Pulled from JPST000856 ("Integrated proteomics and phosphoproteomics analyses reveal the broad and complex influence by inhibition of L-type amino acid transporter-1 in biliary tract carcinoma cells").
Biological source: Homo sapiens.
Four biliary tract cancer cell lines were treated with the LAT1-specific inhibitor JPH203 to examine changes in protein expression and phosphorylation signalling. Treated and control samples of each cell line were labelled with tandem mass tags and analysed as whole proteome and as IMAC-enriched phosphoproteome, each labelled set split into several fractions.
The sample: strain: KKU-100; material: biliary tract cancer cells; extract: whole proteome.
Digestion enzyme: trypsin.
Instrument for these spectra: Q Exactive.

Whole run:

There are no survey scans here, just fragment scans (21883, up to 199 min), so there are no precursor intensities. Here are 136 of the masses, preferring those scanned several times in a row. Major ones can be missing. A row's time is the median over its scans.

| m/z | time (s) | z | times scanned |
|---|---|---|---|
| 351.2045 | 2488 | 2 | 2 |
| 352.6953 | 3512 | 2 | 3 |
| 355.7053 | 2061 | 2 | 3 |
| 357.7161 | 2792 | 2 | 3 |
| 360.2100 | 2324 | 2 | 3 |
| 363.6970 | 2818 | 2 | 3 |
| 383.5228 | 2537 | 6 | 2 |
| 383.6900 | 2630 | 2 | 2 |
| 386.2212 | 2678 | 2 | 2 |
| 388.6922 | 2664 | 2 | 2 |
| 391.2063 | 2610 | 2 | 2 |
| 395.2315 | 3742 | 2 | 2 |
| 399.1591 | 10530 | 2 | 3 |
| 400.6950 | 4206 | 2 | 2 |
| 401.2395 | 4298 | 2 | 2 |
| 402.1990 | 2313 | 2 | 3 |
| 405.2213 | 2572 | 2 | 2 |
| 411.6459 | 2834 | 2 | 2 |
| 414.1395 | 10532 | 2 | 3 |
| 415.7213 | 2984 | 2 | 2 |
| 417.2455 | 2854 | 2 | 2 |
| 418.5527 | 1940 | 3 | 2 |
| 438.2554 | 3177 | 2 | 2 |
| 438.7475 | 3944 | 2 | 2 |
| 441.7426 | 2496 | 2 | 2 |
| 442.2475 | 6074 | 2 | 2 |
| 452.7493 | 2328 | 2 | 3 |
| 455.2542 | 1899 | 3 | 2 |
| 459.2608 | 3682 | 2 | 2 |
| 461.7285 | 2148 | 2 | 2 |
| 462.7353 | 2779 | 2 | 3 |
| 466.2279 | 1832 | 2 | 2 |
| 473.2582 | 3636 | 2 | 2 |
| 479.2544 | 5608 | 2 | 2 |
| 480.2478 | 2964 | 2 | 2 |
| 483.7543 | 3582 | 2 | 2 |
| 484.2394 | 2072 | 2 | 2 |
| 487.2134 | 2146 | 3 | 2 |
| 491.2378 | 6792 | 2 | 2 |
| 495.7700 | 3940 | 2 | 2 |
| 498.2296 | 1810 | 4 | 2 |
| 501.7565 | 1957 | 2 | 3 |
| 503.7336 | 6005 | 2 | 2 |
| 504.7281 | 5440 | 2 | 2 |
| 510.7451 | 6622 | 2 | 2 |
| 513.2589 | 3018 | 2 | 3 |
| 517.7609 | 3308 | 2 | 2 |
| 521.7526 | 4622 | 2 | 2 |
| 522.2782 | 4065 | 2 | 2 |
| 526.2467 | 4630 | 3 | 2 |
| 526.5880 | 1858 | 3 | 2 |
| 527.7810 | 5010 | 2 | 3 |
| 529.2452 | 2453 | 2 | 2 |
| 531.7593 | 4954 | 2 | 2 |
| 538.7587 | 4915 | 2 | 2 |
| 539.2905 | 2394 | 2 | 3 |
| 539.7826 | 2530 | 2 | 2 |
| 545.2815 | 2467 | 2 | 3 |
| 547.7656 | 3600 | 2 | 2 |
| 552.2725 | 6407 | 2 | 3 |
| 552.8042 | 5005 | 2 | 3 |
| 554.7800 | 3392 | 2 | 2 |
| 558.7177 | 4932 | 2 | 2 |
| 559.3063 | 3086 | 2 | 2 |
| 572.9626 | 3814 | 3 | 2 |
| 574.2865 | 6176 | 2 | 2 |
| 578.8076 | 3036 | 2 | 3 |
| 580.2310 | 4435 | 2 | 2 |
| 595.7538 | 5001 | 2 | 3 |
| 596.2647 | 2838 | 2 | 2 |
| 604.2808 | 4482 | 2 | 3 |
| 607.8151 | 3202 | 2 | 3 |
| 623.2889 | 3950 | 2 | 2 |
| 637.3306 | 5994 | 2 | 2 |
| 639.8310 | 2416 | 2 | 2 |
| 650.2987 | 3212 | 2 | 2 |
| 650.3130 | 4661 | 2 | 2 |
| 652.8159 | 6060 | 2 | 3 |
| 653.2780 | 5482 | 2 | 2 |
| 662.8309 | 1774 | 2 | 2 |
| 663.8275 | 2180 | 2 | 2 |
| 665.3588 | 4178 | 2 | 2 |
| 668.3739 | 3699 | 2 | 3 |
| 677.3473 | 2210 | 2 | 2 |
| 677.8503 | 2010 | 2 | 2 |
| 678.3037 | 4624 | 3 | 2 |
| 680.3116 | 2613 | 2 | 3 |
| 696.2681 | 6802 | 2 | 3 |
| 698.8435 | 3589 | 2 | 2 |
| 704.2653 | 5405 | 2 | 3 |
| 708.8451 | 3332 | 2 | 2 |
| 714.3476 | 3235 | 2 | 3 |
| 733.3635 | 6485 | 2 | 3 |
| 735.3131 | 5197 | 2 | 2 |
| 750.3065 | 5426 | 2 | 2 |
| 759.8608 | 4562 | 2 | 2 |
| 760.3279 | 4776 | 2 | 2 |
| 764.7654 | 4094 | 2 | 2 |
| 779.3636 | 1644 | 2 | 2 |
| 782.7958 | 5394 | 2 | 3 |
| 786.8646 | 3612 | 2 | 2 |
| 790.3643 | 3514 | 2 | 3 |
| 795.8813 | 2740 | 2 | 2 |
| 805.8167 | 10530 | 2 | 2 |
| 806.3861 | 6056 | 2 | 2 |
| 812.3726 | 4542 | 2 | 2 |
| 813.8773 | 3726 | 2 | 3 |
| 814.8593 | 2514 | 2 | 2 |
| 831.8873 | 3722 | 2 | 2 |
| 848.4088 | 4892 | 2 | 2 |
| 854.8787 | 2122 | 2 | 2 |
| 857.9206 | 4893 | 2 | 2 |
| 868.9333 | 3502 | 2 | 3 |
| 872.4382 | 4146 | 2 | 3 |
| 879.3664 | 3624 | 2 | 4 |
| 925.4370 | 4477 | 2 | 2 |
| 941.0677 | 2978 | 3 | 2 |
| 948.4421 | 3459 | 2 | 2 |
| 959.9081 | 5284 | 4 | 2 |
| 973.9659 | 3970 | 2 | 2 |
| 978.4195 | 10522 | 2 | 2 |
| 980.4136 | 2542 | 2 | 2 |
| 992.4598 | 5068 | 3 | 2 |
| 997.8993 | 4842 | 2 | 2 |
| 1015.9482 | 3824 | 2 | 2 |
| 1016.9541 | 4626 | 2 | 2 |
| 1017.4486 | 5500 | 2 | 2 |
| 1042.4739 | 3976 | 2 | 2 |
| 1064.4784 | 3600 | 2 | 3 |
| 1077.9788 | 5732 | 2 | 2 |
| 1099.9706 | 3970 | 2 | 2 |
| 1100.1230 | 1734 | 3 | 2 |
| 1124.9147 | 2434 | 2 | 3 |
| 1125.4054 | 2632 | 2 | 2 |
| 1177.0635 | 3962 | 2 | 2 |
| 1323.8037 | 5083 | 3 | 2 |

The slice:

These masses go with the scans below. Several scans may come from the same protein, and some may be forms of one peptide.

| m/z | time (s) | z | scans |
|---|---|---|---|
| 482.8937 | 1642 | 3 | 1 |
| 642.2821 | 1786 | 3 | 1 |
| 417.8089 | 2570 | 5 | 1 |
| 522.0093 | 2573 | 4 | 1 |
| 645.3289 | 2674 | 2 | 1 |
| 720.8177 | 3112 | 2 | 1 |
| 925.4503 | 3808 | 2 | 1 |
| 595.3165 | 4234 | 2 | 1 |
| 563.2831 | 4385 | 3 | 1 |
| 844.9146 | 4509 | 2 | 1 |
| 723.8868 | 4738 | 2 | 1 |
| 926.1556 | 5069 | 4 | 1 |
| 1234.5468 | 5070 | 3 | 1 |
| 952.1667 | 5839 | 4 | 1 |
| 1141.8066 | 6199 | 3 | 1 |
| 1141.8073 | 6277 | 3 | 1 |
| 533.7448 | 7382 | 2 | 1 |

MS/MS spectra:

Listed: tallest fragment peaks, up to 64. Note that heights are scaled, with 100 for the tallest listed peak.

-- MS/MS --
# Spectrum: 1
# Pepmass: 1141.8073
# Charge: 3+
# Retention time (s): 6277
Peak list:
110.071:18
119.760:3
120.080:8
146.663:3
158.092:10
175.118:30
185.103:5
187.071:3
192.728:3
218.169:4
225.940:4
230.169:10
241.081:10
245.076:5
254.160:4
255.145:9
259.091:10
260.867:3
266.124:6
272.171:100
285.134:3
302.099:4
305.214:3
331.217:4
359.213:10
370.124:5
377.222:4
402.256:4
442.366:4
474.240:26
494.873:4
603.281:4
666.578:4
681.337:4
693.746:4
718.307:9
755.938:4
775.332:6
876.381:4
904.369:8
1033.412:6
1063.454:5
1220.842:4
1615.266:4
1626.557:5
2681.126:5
Explained peaks: 110.071 [immonium H]; 120.080 [immonium F]; 158.092 [y1-NH3]; 175.118 [y1]; 187.071 [internal GE]; 230.169 [cleaved tag]; 241.081 [internal EE-H2O]; 245.076 [internal N(+0.98)E]; 254.160 [y2-H2O]; 255.145 [y2-NH3]; 259.091 [internal EE]; 266.124 [internal HQ]; 272.171 [y2]; 285.134 [internal FH]; 302.099 [internal EN(+0.98)G]; 331.217 [a1]; 359.213 [b1]; 474.240 [b2]; 603.281 [b3]; 718.307 [b4]; 775.332 [b5]; 876.381 [a6]; 904.369 [b6]; 1033.412 [b7]
Assignment: (+229.16)-EN(+0.98)EN(+0.98)GEEEEEEAEFGEEDLFHQQGDPR, 90%
Protein: Lamin-B2 (LMNB2, Q03252)

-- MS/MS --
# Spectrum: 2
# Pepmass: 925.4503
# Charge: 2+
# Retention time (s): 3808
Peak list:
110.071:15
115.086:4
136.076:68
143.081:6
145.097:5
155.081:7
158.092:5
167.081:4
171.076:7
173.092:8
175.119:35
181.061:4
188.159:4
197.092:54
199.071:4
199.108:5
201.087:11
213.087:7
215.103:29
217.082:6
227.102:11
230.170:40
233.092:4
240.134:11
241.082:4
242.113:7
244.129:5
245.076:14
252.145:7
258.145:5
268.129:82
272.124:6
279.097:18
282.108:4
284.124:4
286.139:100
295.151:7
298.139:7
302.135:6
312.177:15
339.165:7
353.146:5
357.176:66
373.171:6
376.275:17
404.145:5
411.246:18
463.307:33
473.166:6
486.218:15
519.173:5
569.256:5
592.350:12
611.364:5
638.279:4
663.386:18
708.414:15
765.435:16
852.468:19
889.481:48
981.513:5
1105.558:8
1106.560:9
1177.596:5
Explained peaks: 115.086 [internal AA-CO]; 143.081 [internal AA]; 145.097 [internal TA-CO]; 155.081 [internal TA-H2O]; 173.092 [internal TA]; 197.092 [b2-H2O]; 199.071 [internal SE-H2O]; 199.108 [internal EP-CO]; 201.087 [internal AE]; 215.103 [b2]; 217.082 [internal SE]; 227.102 [internal EP]; 230.170 [cleaved tag]; 244.129 [internal TAA]; 258.145 [a3]; 268.129 [b3-H2O]; 272.124 [internal AAE]; 284.124 [internal AET-H2O]; 286.139 [b3]; 298.139 [internal PEA]; 302.135 [internal AET]; 339.165 [b4-H2O]; 357.176 [b4]; 373.171 [internal TAAE]; 376.275 [y1]; 463.307 [y2]; 486.218 [b5]; 569.256 [b6-H2O]; 592.350 [y3]; 663.386 [y4]; 889.481 [y6]; 1105.558 [y8]; 1106.560 [y8 iso1]
Assignment: (+42.01)-ATAAETSASEPEAESK(+229.16), 99%
Protein: Spliceosome associated factor 3, U4/U6 recycling protein (SART3, Q15020)

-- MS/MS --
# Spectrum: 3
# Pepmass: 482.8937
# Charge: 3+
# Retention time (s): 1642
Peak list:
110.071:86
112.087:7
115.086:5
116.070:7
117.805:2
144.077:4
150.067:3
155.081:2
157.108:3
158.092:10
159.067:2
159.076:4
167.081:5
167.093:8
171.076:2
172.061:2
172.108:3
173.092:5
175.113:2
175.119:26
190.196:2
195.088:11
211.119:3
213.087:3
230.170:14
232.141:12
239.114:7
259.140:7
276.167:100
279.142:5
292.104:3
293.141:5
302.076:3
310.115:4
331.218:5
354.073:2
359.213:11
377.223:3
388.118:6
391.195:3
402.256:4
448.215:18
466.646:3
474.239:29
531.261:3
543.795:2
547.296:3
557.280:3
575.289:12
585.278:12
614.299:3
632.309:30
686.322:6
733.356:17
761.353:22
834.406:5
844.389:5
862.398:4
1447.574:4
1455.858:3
Explained peaks: 110.071 [immonium H]; 112.087 [immonium R-NH3]; 157.108 [y1-H2O]; 158.092 [y1-NH3]; 159.076 [internal TG]; 167.093 [internal HG-CO]; 175.119 [y1]; 195.088 [internal HG]; 211.119 [internal TH-CO]; 230.170 [cleaved tag]; 239.114 [internal TH]; 259.140 [y2-NH3]; 276.167 [y2]; 293.141 [y5^2+]; 310.115 [internal HGD]; 331.218 [a1]; 359.213 [b1]; 391.195 [y3]; 448.215 [y4]; 474.239 [b2]; 547.296 [a3]; 557.280 [b3-H2O]; 575.289 [b3]; 585.278 [y5]; 614.299 [b4-H2O]; 632.309 [b4]; 686.322 [y6]; 733.356 [a5]; 761.353 [b5]; 834.406 [a6]; 844.389 [b6-H2O]; 862.398 [b6]
Assignment: (+229.16)-EDTGETHGDTR, 99%
Protein: Serum response factor-binding protein 1 (SRFBP1, Q8NEF9)

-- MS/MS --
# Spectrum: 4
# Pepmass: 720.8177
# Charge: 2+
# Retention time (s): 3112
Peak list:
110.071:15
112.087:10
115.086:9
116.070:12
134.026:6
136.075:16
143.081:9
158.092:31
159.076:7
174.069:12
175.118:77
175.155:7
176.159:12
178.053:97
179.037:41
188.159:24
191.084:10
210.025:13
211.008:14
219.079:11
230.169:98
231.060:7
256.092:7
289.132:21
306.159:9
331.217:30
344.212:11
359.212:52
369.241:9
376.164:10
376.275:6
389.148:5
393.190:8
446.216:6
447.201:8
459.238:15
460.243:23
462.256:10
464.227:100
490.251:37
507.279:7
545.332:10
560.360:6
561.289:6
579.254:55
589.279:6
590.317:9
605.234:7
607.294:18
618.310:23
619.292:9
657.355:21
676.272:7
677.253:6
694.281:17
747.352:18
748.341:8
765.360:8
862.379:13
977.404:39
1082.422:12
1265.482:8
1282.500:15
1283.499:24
Explained peaks: 112.087 [immonium R-NH3]; 158.092 [y1-NH3]; 159.076 [internal AS]; 175.118 [y1]; 191.084 [internal SM-CO]; 219.079 [internal SM]; 230.169 [cleaved tag]; 231.060 [internal N(+0.98)D]; 289.132 [y2-NH3]; 306.159 [y2]; 331.217 [a1]; 359.212 [b1]; 376.164 [y3-NH3]; 389.148 [internal MQE]; 393.190 [y3]; 446.216 [y4-H2O]; 447.201 [y4-NH3]; 462.256 [a2]; 464.227 [y4]; 490.251 [b2]; 579.254 [y5]; 590.317 [a3]; 618.310 [b3]; 676.272 [y6-H2O]; 677.253 [y6-NH3]; 694.281 [y6]; 747.352 [b4]; 862.379 [b5]; 977.404 [b6]; 1082.422 [y9]
Assignment: (+229.16)-EMQEN(+0.98)DASMR, 99%
Protein: Cytochrome b-c1 complex subunit 1, mitochondrial (UQCRC1, P31930)

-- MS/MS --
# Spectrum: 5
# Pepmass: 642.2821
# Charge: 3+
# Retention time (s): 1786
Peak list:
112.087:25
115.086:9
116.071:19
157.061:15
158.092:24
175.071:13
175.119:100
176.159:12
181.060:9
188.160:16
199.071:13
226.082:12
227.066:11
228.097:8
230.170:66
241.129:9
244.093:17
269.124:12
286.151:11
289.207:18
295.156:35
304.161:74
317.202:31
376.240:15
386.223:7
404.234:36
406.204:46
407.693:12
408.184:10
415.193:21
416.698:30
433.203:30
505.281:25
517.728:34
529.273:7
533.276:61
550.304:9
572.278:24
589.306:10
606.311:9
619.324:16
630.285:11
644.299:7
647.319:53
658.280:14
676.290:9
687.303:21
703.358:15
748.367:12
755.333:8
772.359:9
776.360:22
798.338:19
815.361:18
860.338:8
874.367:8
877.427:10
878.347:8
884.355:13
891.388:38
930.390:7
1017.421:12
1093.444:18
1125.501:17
Explained peaks: 112.087 [immonium R-NH3]; 158.092 [y1-NH3]; 175.119 [y1]; 226.082 [internal EN-H2O]; 230.170 [cleaved tag]; 244.093 [internal EN]; 286.151 [y2-H2O]; 289.207 [a1]; 295.156 [y4^2+]; 304.161 [y2]; 317.202 [b1]; 376.240 [a2]; 386.223 [b2-H2O]; 404.234 [b2]; 407.693 [y6-H2O^2+]; 408.184 [y6-NH3^2+]; 415.193 [y3-H2O]; 416.698 [y6^2+]; 433.203 [y3]; 505.281 [a3]; 517.728 [y8^2+]; 533.276 [b3]; 572.278 [y4-NH3]; 589.306 [y4]; 619.324 [a4]; 647.319 [b4]; 687.303 [y5-NH3]; 748.367 [a5]; 776.360 [b5]; 815.361 [y6-NH3]; 874.367 [b6-NH3]; 891.388 [b6]; 930.390 [y7-NH3]; 1017.421 [y8-NH3]; 1093.444 [b8]
Assignment: (+229.16)-SSENEDSDQDREER, 99%
Protein: Ragulator complex protein LAMTOR1 (LAMTOR1, Q6IAA8)

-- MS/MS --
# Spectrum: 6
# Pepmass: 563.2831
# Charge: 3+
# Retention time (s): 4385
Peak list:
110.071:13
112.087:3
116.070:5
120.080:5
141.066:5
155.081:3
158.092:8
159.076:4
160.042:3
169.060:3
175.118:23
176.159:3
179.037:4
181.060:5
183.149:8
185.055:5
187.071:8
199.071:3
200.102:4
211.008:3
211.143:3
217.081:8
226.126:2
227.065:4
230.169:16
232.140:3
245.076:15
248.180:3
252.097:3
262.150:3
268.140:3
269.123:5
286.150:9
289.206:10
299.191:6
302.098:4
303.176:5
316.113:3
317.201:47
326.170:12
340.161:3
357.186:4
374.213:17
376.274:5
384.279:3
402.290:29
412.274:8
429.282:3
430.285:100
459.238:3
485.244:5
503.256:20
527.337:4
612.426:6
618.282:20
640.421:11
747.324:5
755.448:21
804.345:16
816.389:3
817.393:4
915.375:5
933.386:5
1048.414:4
Explained peaks: 112.087 [immonium R-NH3]; 158.092 [y1-NH3]; 159.076 [internal EG-CO]; 169.060 [internal EG-H2O]; 175.118 [y1]; 183.149 [internal IP-CO]; 187.071 [internal EG]; 200.102 [internal AQ]; 211.143 [internal IP]; 217.081 [internal DE-CO]; 227.065 [internal DE-H2O]; 230.169 [cleaved tag]; 245.076 [internal DE]; 286.150 [y2-NH3]; 289.206 [a1]; 302.098 [internal DEG]; 303.176 [y2]; 316.113 [internal EGE]; 317.201 [b1]; 326.170 [internal PLD]; 357.186 [y3-NH3]; 374.213 [y3]; 402.290 [a2]; 412.274 [b2-H2O]; 430.285 [b2]; 485.244 [y4-H2O]; 503.256 [y4]; 527.337 [b3]; 612.426 [a4]; 618.282 [y5]; 640.421 [b4]; 747.324 [y6]; 755.448 [b5]; 804.345 [y7]; 915.375 [y8-H2O]; 933.386 [y8]; 1048.414 [y9]
Assignment: (+229.16)-SIPLDEGEDEAQR, 99%
Protein: Cytoplasmic dynein 1 heavy chain 1 (DYNC1H1, Q14204)

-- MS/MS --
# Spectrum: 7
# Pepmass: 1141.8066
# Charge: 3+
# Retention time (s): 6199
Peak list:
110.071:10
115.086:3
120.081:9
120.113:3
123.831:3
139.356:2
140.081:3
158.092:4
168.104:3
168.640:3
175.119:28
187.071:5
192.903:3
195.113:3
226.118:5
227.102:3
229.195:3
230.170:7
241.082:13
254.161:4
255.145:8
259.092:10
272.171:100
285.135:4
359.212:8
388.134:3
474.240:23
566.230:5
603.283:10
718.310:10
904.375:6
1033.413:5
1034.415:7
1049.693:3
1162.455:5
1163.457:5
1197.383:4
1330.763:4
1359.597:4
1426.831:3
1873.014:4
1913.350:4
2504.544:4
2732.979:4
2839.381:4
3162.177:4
The same precursor as scan 1. The peaks in common include that scan's b1, b2, b3, b4, b6, b7, y1 and y2.
Explained peaks: 110.071 [immonium H]; 120.081 [immonium F]; 158.092 [y1-NH3]; 175.119 [y1]; 187.071 [internal GE]; 230.170 [cleaved tag]; 241.082 [internal EE-H2O]; 254.161 [y2-H2O]; 255.145 [y2-NH3]; 259.092 [internal EE]; 272.171 [y2]; 285.135 [internal FH]; 359.212 [b1]; 388.134 [internal EEE]; 474.240 [b2]; 603.283 [b3]; 718.310 [b4]; 904.375 [b6]; 1033.413 [b7]; 1162.455 [b8]; 1163.457 [b8 iso1]
Assignment: (+229.16)-EN(+0.98)EN(+0.98)GEEEEEEAEFGEEDLFHQQGDPR, 90%
Protein: Lamin-B2 (LMNB2, Q03252)

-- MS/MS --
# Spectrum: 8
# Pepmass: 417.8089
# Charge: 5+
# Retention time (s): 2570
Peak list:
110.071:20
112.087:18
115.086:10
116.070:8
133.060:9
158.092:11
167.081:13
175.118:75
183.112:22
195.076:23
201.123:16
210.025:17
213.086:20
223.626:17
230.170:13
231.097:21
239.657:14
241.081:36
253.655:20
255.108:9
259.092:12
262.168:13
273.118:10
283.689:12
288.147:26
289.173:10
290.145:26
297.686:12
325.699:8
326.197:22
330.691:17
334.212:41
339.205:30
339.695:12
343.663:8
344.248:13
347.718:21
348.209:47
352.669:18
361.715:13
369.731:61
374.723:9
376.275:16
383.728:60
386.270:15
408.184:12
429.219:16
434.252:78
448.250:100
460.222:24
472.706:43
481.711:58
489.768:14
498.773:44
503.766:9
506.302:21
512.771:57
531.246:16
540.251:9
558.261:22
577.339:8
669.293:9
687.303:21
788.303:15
Explained peaks: 110.071 [immonium H]; 112.087 [immonium R-NH3]; 158.092 [y1-NH3]; 175.118 [y1]; 223.626 [y3^2+]; 230.170 [cleaved tag]; 231.097 [internal EE-CO]; 241.081 [internal EE-H2O]; 253.655 [b2-NH3^2+]; 259.092 [internal EE]; 262.168 [b2^2+]; 273.118 [y2-NH3]; 288.147 [y4^2+]; 289.173 [b3-NH3^2+]; 290.145 [y2]; 297.686 [b3^2+]; 339.205 [b4-H2O^2+]; 339.695 [b4-NH3^2+]; 343.663 [y5-H2O^2+]; 348.209 [b4^2+]; 352.669 [y5^2+]; 374.723 [b5-H2O^2+]; 383.728 [b5^2+]; 386.270 [b1]; 408.184 [y6-H2O^2+]; 429.219 [y3-NH3]; 448.250 [b6^2+]; 472.706 [y7-H2O^2+]; 481.711 [y7^2+]; 503.766 [b7-H2O^2+]; 506.302 [b2-NH3]; 512.771 [b7^2+]; 531.246 [y8^2+]; 558.261 [y4-NH3]; 577.339 [b3-NH3]; 687.303 [y5-NH3]
Assignment: (+229.16)-RHATAEEVEEEERDR, 99%
Protein: Ribosome biogenesis protein BRX1 homolog (BRIX1, Q8TDN6)

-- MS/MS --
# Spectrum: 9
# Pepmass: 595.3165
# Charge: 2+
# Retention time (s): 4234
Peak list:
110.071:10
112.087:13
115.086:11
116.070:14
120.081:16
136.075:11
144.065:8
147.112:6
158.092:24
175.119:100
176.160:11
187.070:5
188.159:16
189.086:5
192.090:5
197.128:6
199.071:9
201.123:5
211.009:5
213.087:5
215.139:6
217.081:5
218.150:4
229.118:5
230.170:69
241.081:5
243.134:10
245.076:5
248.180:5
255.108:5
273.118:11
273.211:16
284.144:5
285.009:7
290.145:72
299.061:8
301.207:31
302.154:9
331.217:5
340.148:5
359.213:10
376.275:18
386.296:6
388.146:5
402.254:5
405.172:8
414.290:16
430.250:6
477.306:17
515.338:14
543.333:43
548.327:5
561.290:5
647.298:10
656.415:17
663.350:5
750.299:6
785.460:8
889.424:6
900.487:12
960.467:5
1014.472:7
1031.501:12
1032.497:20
Explained peaks: 112.087 [immonium R-NH3]; 158.092 [y1-NH3]; 175.119 [y1]; 215.139 [internal LE-CO]; 217.081 [internal EN(+0.98)-CO]; 230.170 [cleaved tag]; 243.134 [internal LE]; 245.076 [internal EN(+0.98)]; 273.118 [y2-NH3]; 273.211 [a1]; 290.145 [y2]; 301.207 [b1]; 386.296 [a2]; 388.146 [y3-NH3]; 405.172 [y3]; 414.290 [b2]; 515.338 [a3]; 543.333 [b3]; 647.298 [y5]; 656.415 [b4]; 785.460 [b5]; 889.424 [y7]; 900.487 [b6]
Assignment: (+229.16)-ALELEN(+0.98)DR, 99%
Protein: Lamin-B2 (LMNB2, Q03252)

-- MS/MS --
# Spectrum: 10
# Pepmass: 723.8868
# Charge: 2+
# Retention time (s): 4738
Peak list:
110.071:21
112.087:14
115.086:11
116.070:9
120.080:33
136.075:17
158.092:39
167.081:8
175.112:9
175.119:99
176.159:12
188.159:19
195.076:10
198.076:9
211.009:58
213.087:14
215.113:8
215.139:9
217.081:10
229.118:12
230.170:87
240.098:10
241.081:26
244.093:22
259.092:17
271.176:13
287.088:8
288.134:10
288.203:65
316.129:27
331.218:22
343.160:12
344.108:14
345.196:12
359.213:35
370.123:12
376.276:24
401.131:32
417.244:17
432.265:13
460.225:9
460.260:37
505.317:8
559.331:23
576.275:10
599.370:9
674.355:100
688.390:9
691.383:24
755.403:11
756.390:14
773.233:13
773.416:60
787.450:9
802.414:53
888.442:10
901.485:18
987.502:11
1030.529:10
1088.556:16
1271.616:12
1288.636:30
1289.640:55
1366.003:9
Explained peaks: 112.087 [immonium R-NH3]; 158.092 [y1-NH3]; 175.119 [y1]; 229.118 [internal VE]; 230.170 [cleaved tag]; 241.081 [internal EE-H2O]; 244.093 [internal DQ]; 259.092 [internal EE]; 271.176 [y2-NH3]; 288.203 [y2]; 331.218 [a1]; 343.160 [internal VDQ]; 359.213 [b1]; 417.244 [y3]; 432.265 [a2]; 460.260 [b2]; 559.331 [b3]; 674.355 [b4]; 755.403 [y6-H2O]; 756.390 [y6-NH3]; 773.416 [y6]; 802.414 [b5]; 888.442 [y7]; 901.485 [b6]; 987.502 [y8]; 1030.529 [b7]; 1088.556 [y9]
Assignment: (+229.16)-ETVDQVEELR, 99%
Protein: Cytoplasmic dynein 1 heavy chain 1 (DYNC1H1, Q14204)

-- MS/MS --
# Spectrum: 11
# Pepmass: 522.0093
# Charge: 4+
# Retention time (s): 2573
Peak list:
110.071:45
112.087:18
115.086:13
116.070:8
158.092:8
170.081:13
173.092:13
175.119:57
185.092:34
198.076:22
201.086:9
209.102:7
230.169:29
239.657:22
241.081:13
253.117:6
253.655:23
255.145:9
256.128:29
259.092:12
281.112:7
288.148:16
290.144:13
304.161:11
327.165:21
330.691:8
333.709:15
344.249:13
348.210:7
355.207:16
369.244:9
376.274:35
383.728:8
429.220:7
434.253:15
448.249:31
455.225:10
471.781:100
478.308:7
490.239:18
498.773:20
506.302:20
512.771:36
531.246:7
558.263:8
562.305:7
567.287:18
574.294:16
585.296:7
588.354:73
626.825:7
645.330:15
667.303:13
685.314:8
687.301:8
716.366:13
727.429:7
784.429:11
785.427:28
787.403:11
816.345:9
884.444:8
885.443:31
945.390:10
The same neutral mass as scan 8, at another charge and at about the same time. Shared peaks include scan 8's b4^2+, b5^2+, b6^2+, b7^2+, y1, y2, y4^2+ and y8^2+.
Explained peaks: 110.071 [immonium H]; 112.087 [immonium R-NH3]; 158.092 [y1-NH3]; 175.119 [y1]; 230.169 [cleaved tag]; 253.655 [b2-NH3^2+]; 288.148 [y4^2+]; 290.144 [y2]; 348.210 [b4^2+]; 383.728 [b5^2+]; 429.220 [y3-NH3]; 448.249 [b6^2+]; 506.302 [b2-NH3]; 512.771 [b7^2+]; 531.246 [y8^2+]; 558.263 [y4-NH3]; 562.305 [b8^2+]; 626.825 [b9^2+]; 687.301 [y5-NH3]; 816.345 [y6-NH3]; 945.390 [y7-NH3]
Assignment: (+229.16)-RHATAEEVEEEERDR, 99%
Protein: Ribosome biogenesis protein BRX1 homolog (BRIX1, Q8TDN6)

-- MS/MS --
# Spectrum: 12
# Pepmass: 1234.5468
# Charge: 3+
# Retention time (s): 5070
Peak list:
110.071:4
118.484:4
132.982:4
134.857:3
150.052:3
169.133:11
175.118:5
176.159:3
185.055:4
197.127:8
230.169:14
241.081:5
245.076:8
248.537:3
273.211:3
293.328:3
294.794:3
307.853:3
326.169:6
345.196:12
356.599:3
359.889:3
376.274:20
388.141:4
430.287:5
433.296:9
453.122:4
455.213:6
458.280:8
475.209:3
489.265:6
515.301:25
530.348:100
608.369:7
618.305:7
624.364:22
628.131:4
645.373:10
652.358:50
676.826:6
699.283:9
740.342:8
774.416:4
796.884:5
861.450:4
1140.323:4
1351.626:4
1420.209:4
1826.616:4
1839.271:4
Explained peaks: 110.071 [immonium H]; 169.133 [internal PV-CO]; 197.127 [internal PV]; 230.169 [cleaved tag]; 245.076 [internal ED]; 326.169 [internal PVE]; 345.196 [b1]; 376.274 [y1]; 388.141 [internal SGDQ]; 430.287 [a2]; 433.296 [y2]; 455.213 [internal PVEE]; 458.280 [b2]; 489.265 [b7^2+]; 515.301 [b3]; 530.348 [y3]; 618.305 [b9^2+]; 624.364 [a4]; 645.373 [y4]; 652.358 [b4]; 699.283 [internal PVEEED]; 740.342 [b11^2+]; 774.416 [y5]; 796.884 [b12^2+]; 861.450 [y6]
Assignment: (+229.16)-DLGHPVEEEDELESGDQEDEDDESEDPGK(+229.16), 90%
Protein: General vesicular transport factor p115 (USO1, O60763)

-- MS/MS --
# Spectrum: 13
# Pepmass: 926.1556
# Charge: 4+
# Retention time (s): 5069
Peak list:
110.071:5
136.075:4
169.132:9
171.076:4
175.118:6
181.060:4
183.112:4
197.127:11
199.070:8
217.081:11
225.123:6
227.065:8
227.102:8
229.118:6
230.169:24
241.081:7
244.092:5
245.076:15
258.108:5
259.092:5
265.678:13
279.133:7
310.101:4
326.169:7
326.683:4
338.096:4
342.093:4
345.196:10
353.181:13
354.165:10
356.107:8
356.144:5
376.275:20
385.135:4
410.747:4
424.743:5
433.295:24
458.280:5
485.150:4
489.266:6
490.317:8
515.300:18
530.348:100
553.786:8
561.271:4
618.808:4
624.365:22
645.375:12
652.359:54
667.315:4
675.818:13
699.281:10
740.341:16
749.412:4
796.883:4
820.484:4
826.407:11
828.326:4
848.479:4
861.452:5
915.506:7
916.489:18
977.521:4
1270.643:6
The same neutral mass as scan 12, at another charge and at about the same time. Recurring here: scan 12's b7^2+, b11^2+, b12^2+, y1, y2, y3, y4 and y6.
Explained peaks: 110.071 [immonium H]; 169.132 [internal PV-CO]; 197.127 [internal PV]; 199.070 [internal ES-H2O]; 217.081 [internal ES]; 227.065 [internal ED-H2O]; 229.118 [internal VE]; 230.169 [cleaved tag]; 241.081 [internal EE-H2O]; 244.092 [internal DQ]; 245.076 [internal ED]; 258.108 [internal QE]; 259.092 [internal EE]; 265.678 [y3^2+]; 326.169 [internal PVE]; 326.683 [b4^2+]; 345.196 [b1]; 376.275 [y1]; 424.743 [b6^2+]; 433.295 [y2]; 458.280 [b2]; 489.266 [b7^2+]; 515.300 [b3]; 530.348 [y3]; 553.786 [b8^2+]; 624.365 [a4]; 645.375 [y4]; 652.359 [b4]; 675.818 [b10^2+]; 699.281 [internal PVEEED]; 740.341 [b11^2+]; 749.412 [b5]; 796.883 [b12^2+]; 820.484 [a6]; 848.479 [b6]; 861.452 [y6]; 977.521 [b7]
Assignment: (+229.16)-DLGHPVEEEDELESGDQEDEDDESEDPGK(+229.16), 99%
Protein: General vesicular transport factor p115 (USO1, O60763)

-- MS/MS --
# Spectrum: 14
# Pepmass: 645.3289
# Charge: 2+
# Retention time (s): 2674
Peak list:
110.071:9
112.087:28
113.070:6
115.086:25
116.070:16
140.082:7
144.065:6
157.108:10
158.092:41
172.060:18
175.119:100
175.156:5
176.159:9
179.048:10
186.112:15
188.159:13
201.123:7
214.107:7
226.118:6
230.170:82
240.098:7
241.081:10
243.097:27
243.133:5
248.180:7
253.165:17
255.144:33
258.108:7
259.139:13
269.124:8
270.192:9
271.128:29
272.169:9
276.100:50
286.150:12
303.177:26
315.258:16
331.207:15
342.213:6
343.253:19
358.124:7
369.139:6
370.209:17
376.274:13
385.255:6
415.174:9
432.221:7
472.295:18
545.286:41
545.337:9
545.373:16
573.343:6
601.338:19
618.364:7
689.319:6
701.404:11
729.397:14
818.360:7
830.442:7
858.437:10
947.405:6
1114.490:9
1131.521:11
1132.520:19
Explained peaks: 112.087 [immonium R-NH3]; 157.108 [y1-H2O]; 158.092 [y1-NH3]; 175.119 [y1]; 230.170 [cleaved tag]; 286.150 [y2-NH3]; 303.177 [y2]; 315.258 [a1]; 343.253 [b1]; 432.221 [y3]; 472.295 [b2]; 573.343 [a3]; 601.338 [b3]; 689.319 [y5]; 701.404 [a4]; 729.397 [b4]; 818.360 [y6]; 830.442 [a5]; 858.437 [b5]; 947.405 [y7]
Assignment: (+229.16)-IEEQEEQR, 99%
Protein: Eukaryotic translation initiation factor 4 gamma 3 (EIF4G3, O43432)

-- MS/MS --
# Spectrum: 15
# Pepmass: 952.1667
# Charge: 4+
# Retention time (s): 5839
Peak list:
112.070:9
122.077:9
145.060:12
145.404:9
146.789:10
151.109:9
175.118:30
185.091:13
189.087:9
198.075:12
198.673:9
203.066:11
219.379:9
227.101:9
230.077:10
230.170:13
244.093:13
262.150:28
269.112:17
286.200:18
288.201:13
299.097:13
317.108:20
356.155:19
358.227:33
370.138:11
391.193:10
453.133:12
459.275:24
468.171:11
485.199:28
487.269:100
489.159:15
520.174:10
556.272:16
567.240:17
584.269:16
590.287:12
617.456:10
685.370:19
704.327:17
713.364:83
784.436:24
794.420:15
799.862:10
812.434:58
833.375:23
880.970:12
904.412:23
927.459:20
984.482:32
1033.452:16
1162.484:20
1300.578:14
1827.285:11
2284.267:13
Explained peaks: 145.060 [internal GS]; 175.118 [y1]; 185.091 [internal PS]; 227.101 [internal EP]; 230.077 [internal N(+0.98)GG]; 230.170 [cleaved tag]; 244.093 [internal NE]; 262.150 [y2]; 317.108 [internal N(+0.98)GGS]; 356.155 [internal PSGN]; 358.227 [b1]; 391.193 [y3]; 459.275 [a2]; 485.199 [internal PSGNE]; 487.269 [b2]; 584.269 [internal PSGNEV]; 590.287 [y5]; 685.370 [a4]; 704.327 [y6]; 713.364 [b4]; 784.436 [a5]; 794.420 [b5-H2O]; 812.434 [b5]; 833.375 [y7]; 904.412 [y8]; 927.459 [b6]; 984.482 [b7]; 1033.452 [y9]; 1162.484 [y10]; 1300.578 [b11]
Assignment: (+229.16)-QEPEVN(+0.98)GGSGDAVPSGNEVSENMEEEAENQAESR, 90%
Protein: Nuclear autoantigenic sperm protein (NASP, P49321)

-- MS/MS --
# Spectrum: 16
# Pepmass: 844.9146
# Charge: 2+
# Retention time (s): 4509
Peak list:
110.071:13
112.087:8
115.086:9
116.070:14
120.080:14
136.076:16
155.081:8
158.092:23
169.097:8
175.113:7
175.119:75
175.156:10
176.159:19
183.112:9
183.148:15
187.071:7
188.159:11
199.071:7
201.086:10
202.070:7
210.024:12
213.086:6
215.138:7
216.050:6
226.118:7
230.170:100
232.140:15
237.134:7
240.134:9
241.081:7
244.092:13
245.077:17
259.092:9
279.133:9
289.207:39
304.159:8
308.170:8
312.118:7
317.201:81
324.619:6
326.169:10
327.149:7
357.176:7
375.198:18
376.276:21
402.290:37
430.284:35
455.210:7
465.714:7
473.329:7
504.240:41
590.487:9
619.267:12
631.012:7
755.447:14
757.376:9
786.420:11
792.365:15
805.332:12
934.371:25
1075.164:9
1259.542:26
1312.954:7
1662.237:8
Relative to scan 6, this peptide measures about 0.99 Da heavier. Shared peaks include that scan's b1, b2, b5 and y1. Shifted by that mass: scan 6's y2 to 304.159, y3 to 375.198, y4 to 504.240, y5 to 619.267, y7 to 805.332.
Explained peaks: 112.087 [immonium R-NH3]; 158.092 [y1-NH3]; 175.119 [y1]; 187.071 [internal EG]; 201.086 [internal EA]; 230.170 [cleaved tag]; 245.077 [internal DE]; 289.207 [a1]; 304.159 [y2]; 317.201 [b1]; 326.169 [internal PLD]; 375.198 [y3]; 402.290 [a2]; 430.284 [b2]; 455.210 [internal PLDE]; 504.240 [y4]; 619.267 [y5]; 755.447 [b5]; 805.332 [y7]; 934.371 [y8]; 1259.542 [y11]
Assignment: (+229.16)-SIPLDEGEDEAQ(+0.98)R, 99%
Protein: Cytoplasmic dynein 1 heavy chain 1 (DYNC1H1, Q14204)

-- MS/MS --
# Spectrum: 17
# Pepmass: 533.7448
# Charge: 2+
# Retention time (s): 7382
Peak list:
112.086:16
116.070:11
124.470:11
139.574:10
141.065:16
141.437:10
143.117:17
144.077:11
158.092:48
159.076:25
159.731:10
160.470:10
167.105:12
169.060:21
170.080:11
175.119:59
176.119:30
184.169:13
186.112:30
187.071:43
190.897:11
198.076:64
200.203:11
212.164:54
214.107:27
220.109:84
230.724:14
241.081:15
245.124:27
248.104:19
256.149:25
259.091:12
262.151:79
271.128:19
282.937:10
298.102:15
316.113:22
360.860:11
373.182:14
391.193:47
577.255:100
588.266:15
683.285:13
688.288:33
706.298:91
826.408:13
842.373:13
Explained peaks: no assignments
Assignment: unknown

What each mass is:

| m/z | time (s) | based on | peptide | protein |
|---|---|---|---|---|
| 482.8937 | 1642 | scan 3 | (+229.16)-EDTGETHGDTR | SRFBP1 |
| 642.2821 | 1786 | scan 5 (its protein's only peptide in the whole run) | (+229.16)-SSENEDSDQDREER | LAMTOR1 (rests on one peptide) |
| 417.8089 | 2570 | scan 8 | (+229.16)-RHATAEEVEEEERDR | BRIX1 |
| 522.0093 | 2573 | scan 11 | (+229.16)-RHATAEEVEEEERDR | BRIX1 |
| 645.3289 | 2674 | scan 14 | (+229.16)-IEEQEEQR | EIF4G3 |
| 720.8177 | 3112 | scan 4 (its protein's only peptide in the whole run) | (+229.16)-EMQEN(+0.98)DASMR | UQCRC1 (rests on one peptide) |
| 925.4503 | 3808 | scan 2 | (+42.01)-ATAAETSASEPEAESK(+229.16) | SART3 |
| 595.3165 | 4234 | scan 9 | (+229.16)-ALELEN(+0.98)DR | LMNB2 |
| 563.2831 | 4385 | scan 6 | (+229.16)-SIPLDEGEDEAQR | DYNC1H1 |
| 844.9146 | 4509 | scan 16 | (+229.16)-SIPLDEGEDEAQ(+0.98)R | DYNC1H1 |
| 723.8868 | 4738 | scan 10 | (+229.16)-ETVDQVEELR | DYNC1H1 |
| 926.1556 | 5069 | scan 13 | (+229.16)-DLGHPVEEEDELESGDQEDEDDESEDPGK(+229.16) | USO1 |
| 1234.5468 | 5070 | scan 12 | (+229.16)-DLGHPVEEEDELESGDQEDEDDESEDPGK(+229.16) | USO1 |
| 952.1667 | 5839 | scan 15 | (+229.16)-QEPEVN(+0.98)GGSGDAVPSGNEVSENMEEEAENQAESR | NASP |
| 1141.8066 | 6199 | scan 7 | (+229.16)-EN(+0.98)EN(+0.98)GEEEEEEAEFGEEDLFHQQGDPR | LMNB2 |
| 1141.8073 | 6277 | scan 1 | (+229.16)-EN(+0.98)EN(+0.98)GEEEEEEAEFGEEDLFHQQGDPR | LMNB2 |
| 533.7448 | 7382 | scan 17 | unknown | - |

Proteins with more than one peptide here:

- Scans 1, 7 and 9: 2 peptides of Lamin-B2 (LMNB2, Q03252). These scans cover residues 66-73 and 585-611 of its 620 residues.
- Scans 6, 10 and 16: 2 peptides of Cytoplasmic dynein 1 heavy chain 1 (DYNC1H1, Q14204). These scans cover residues 2384-2396 and 3210-3219 of its 4646 residues.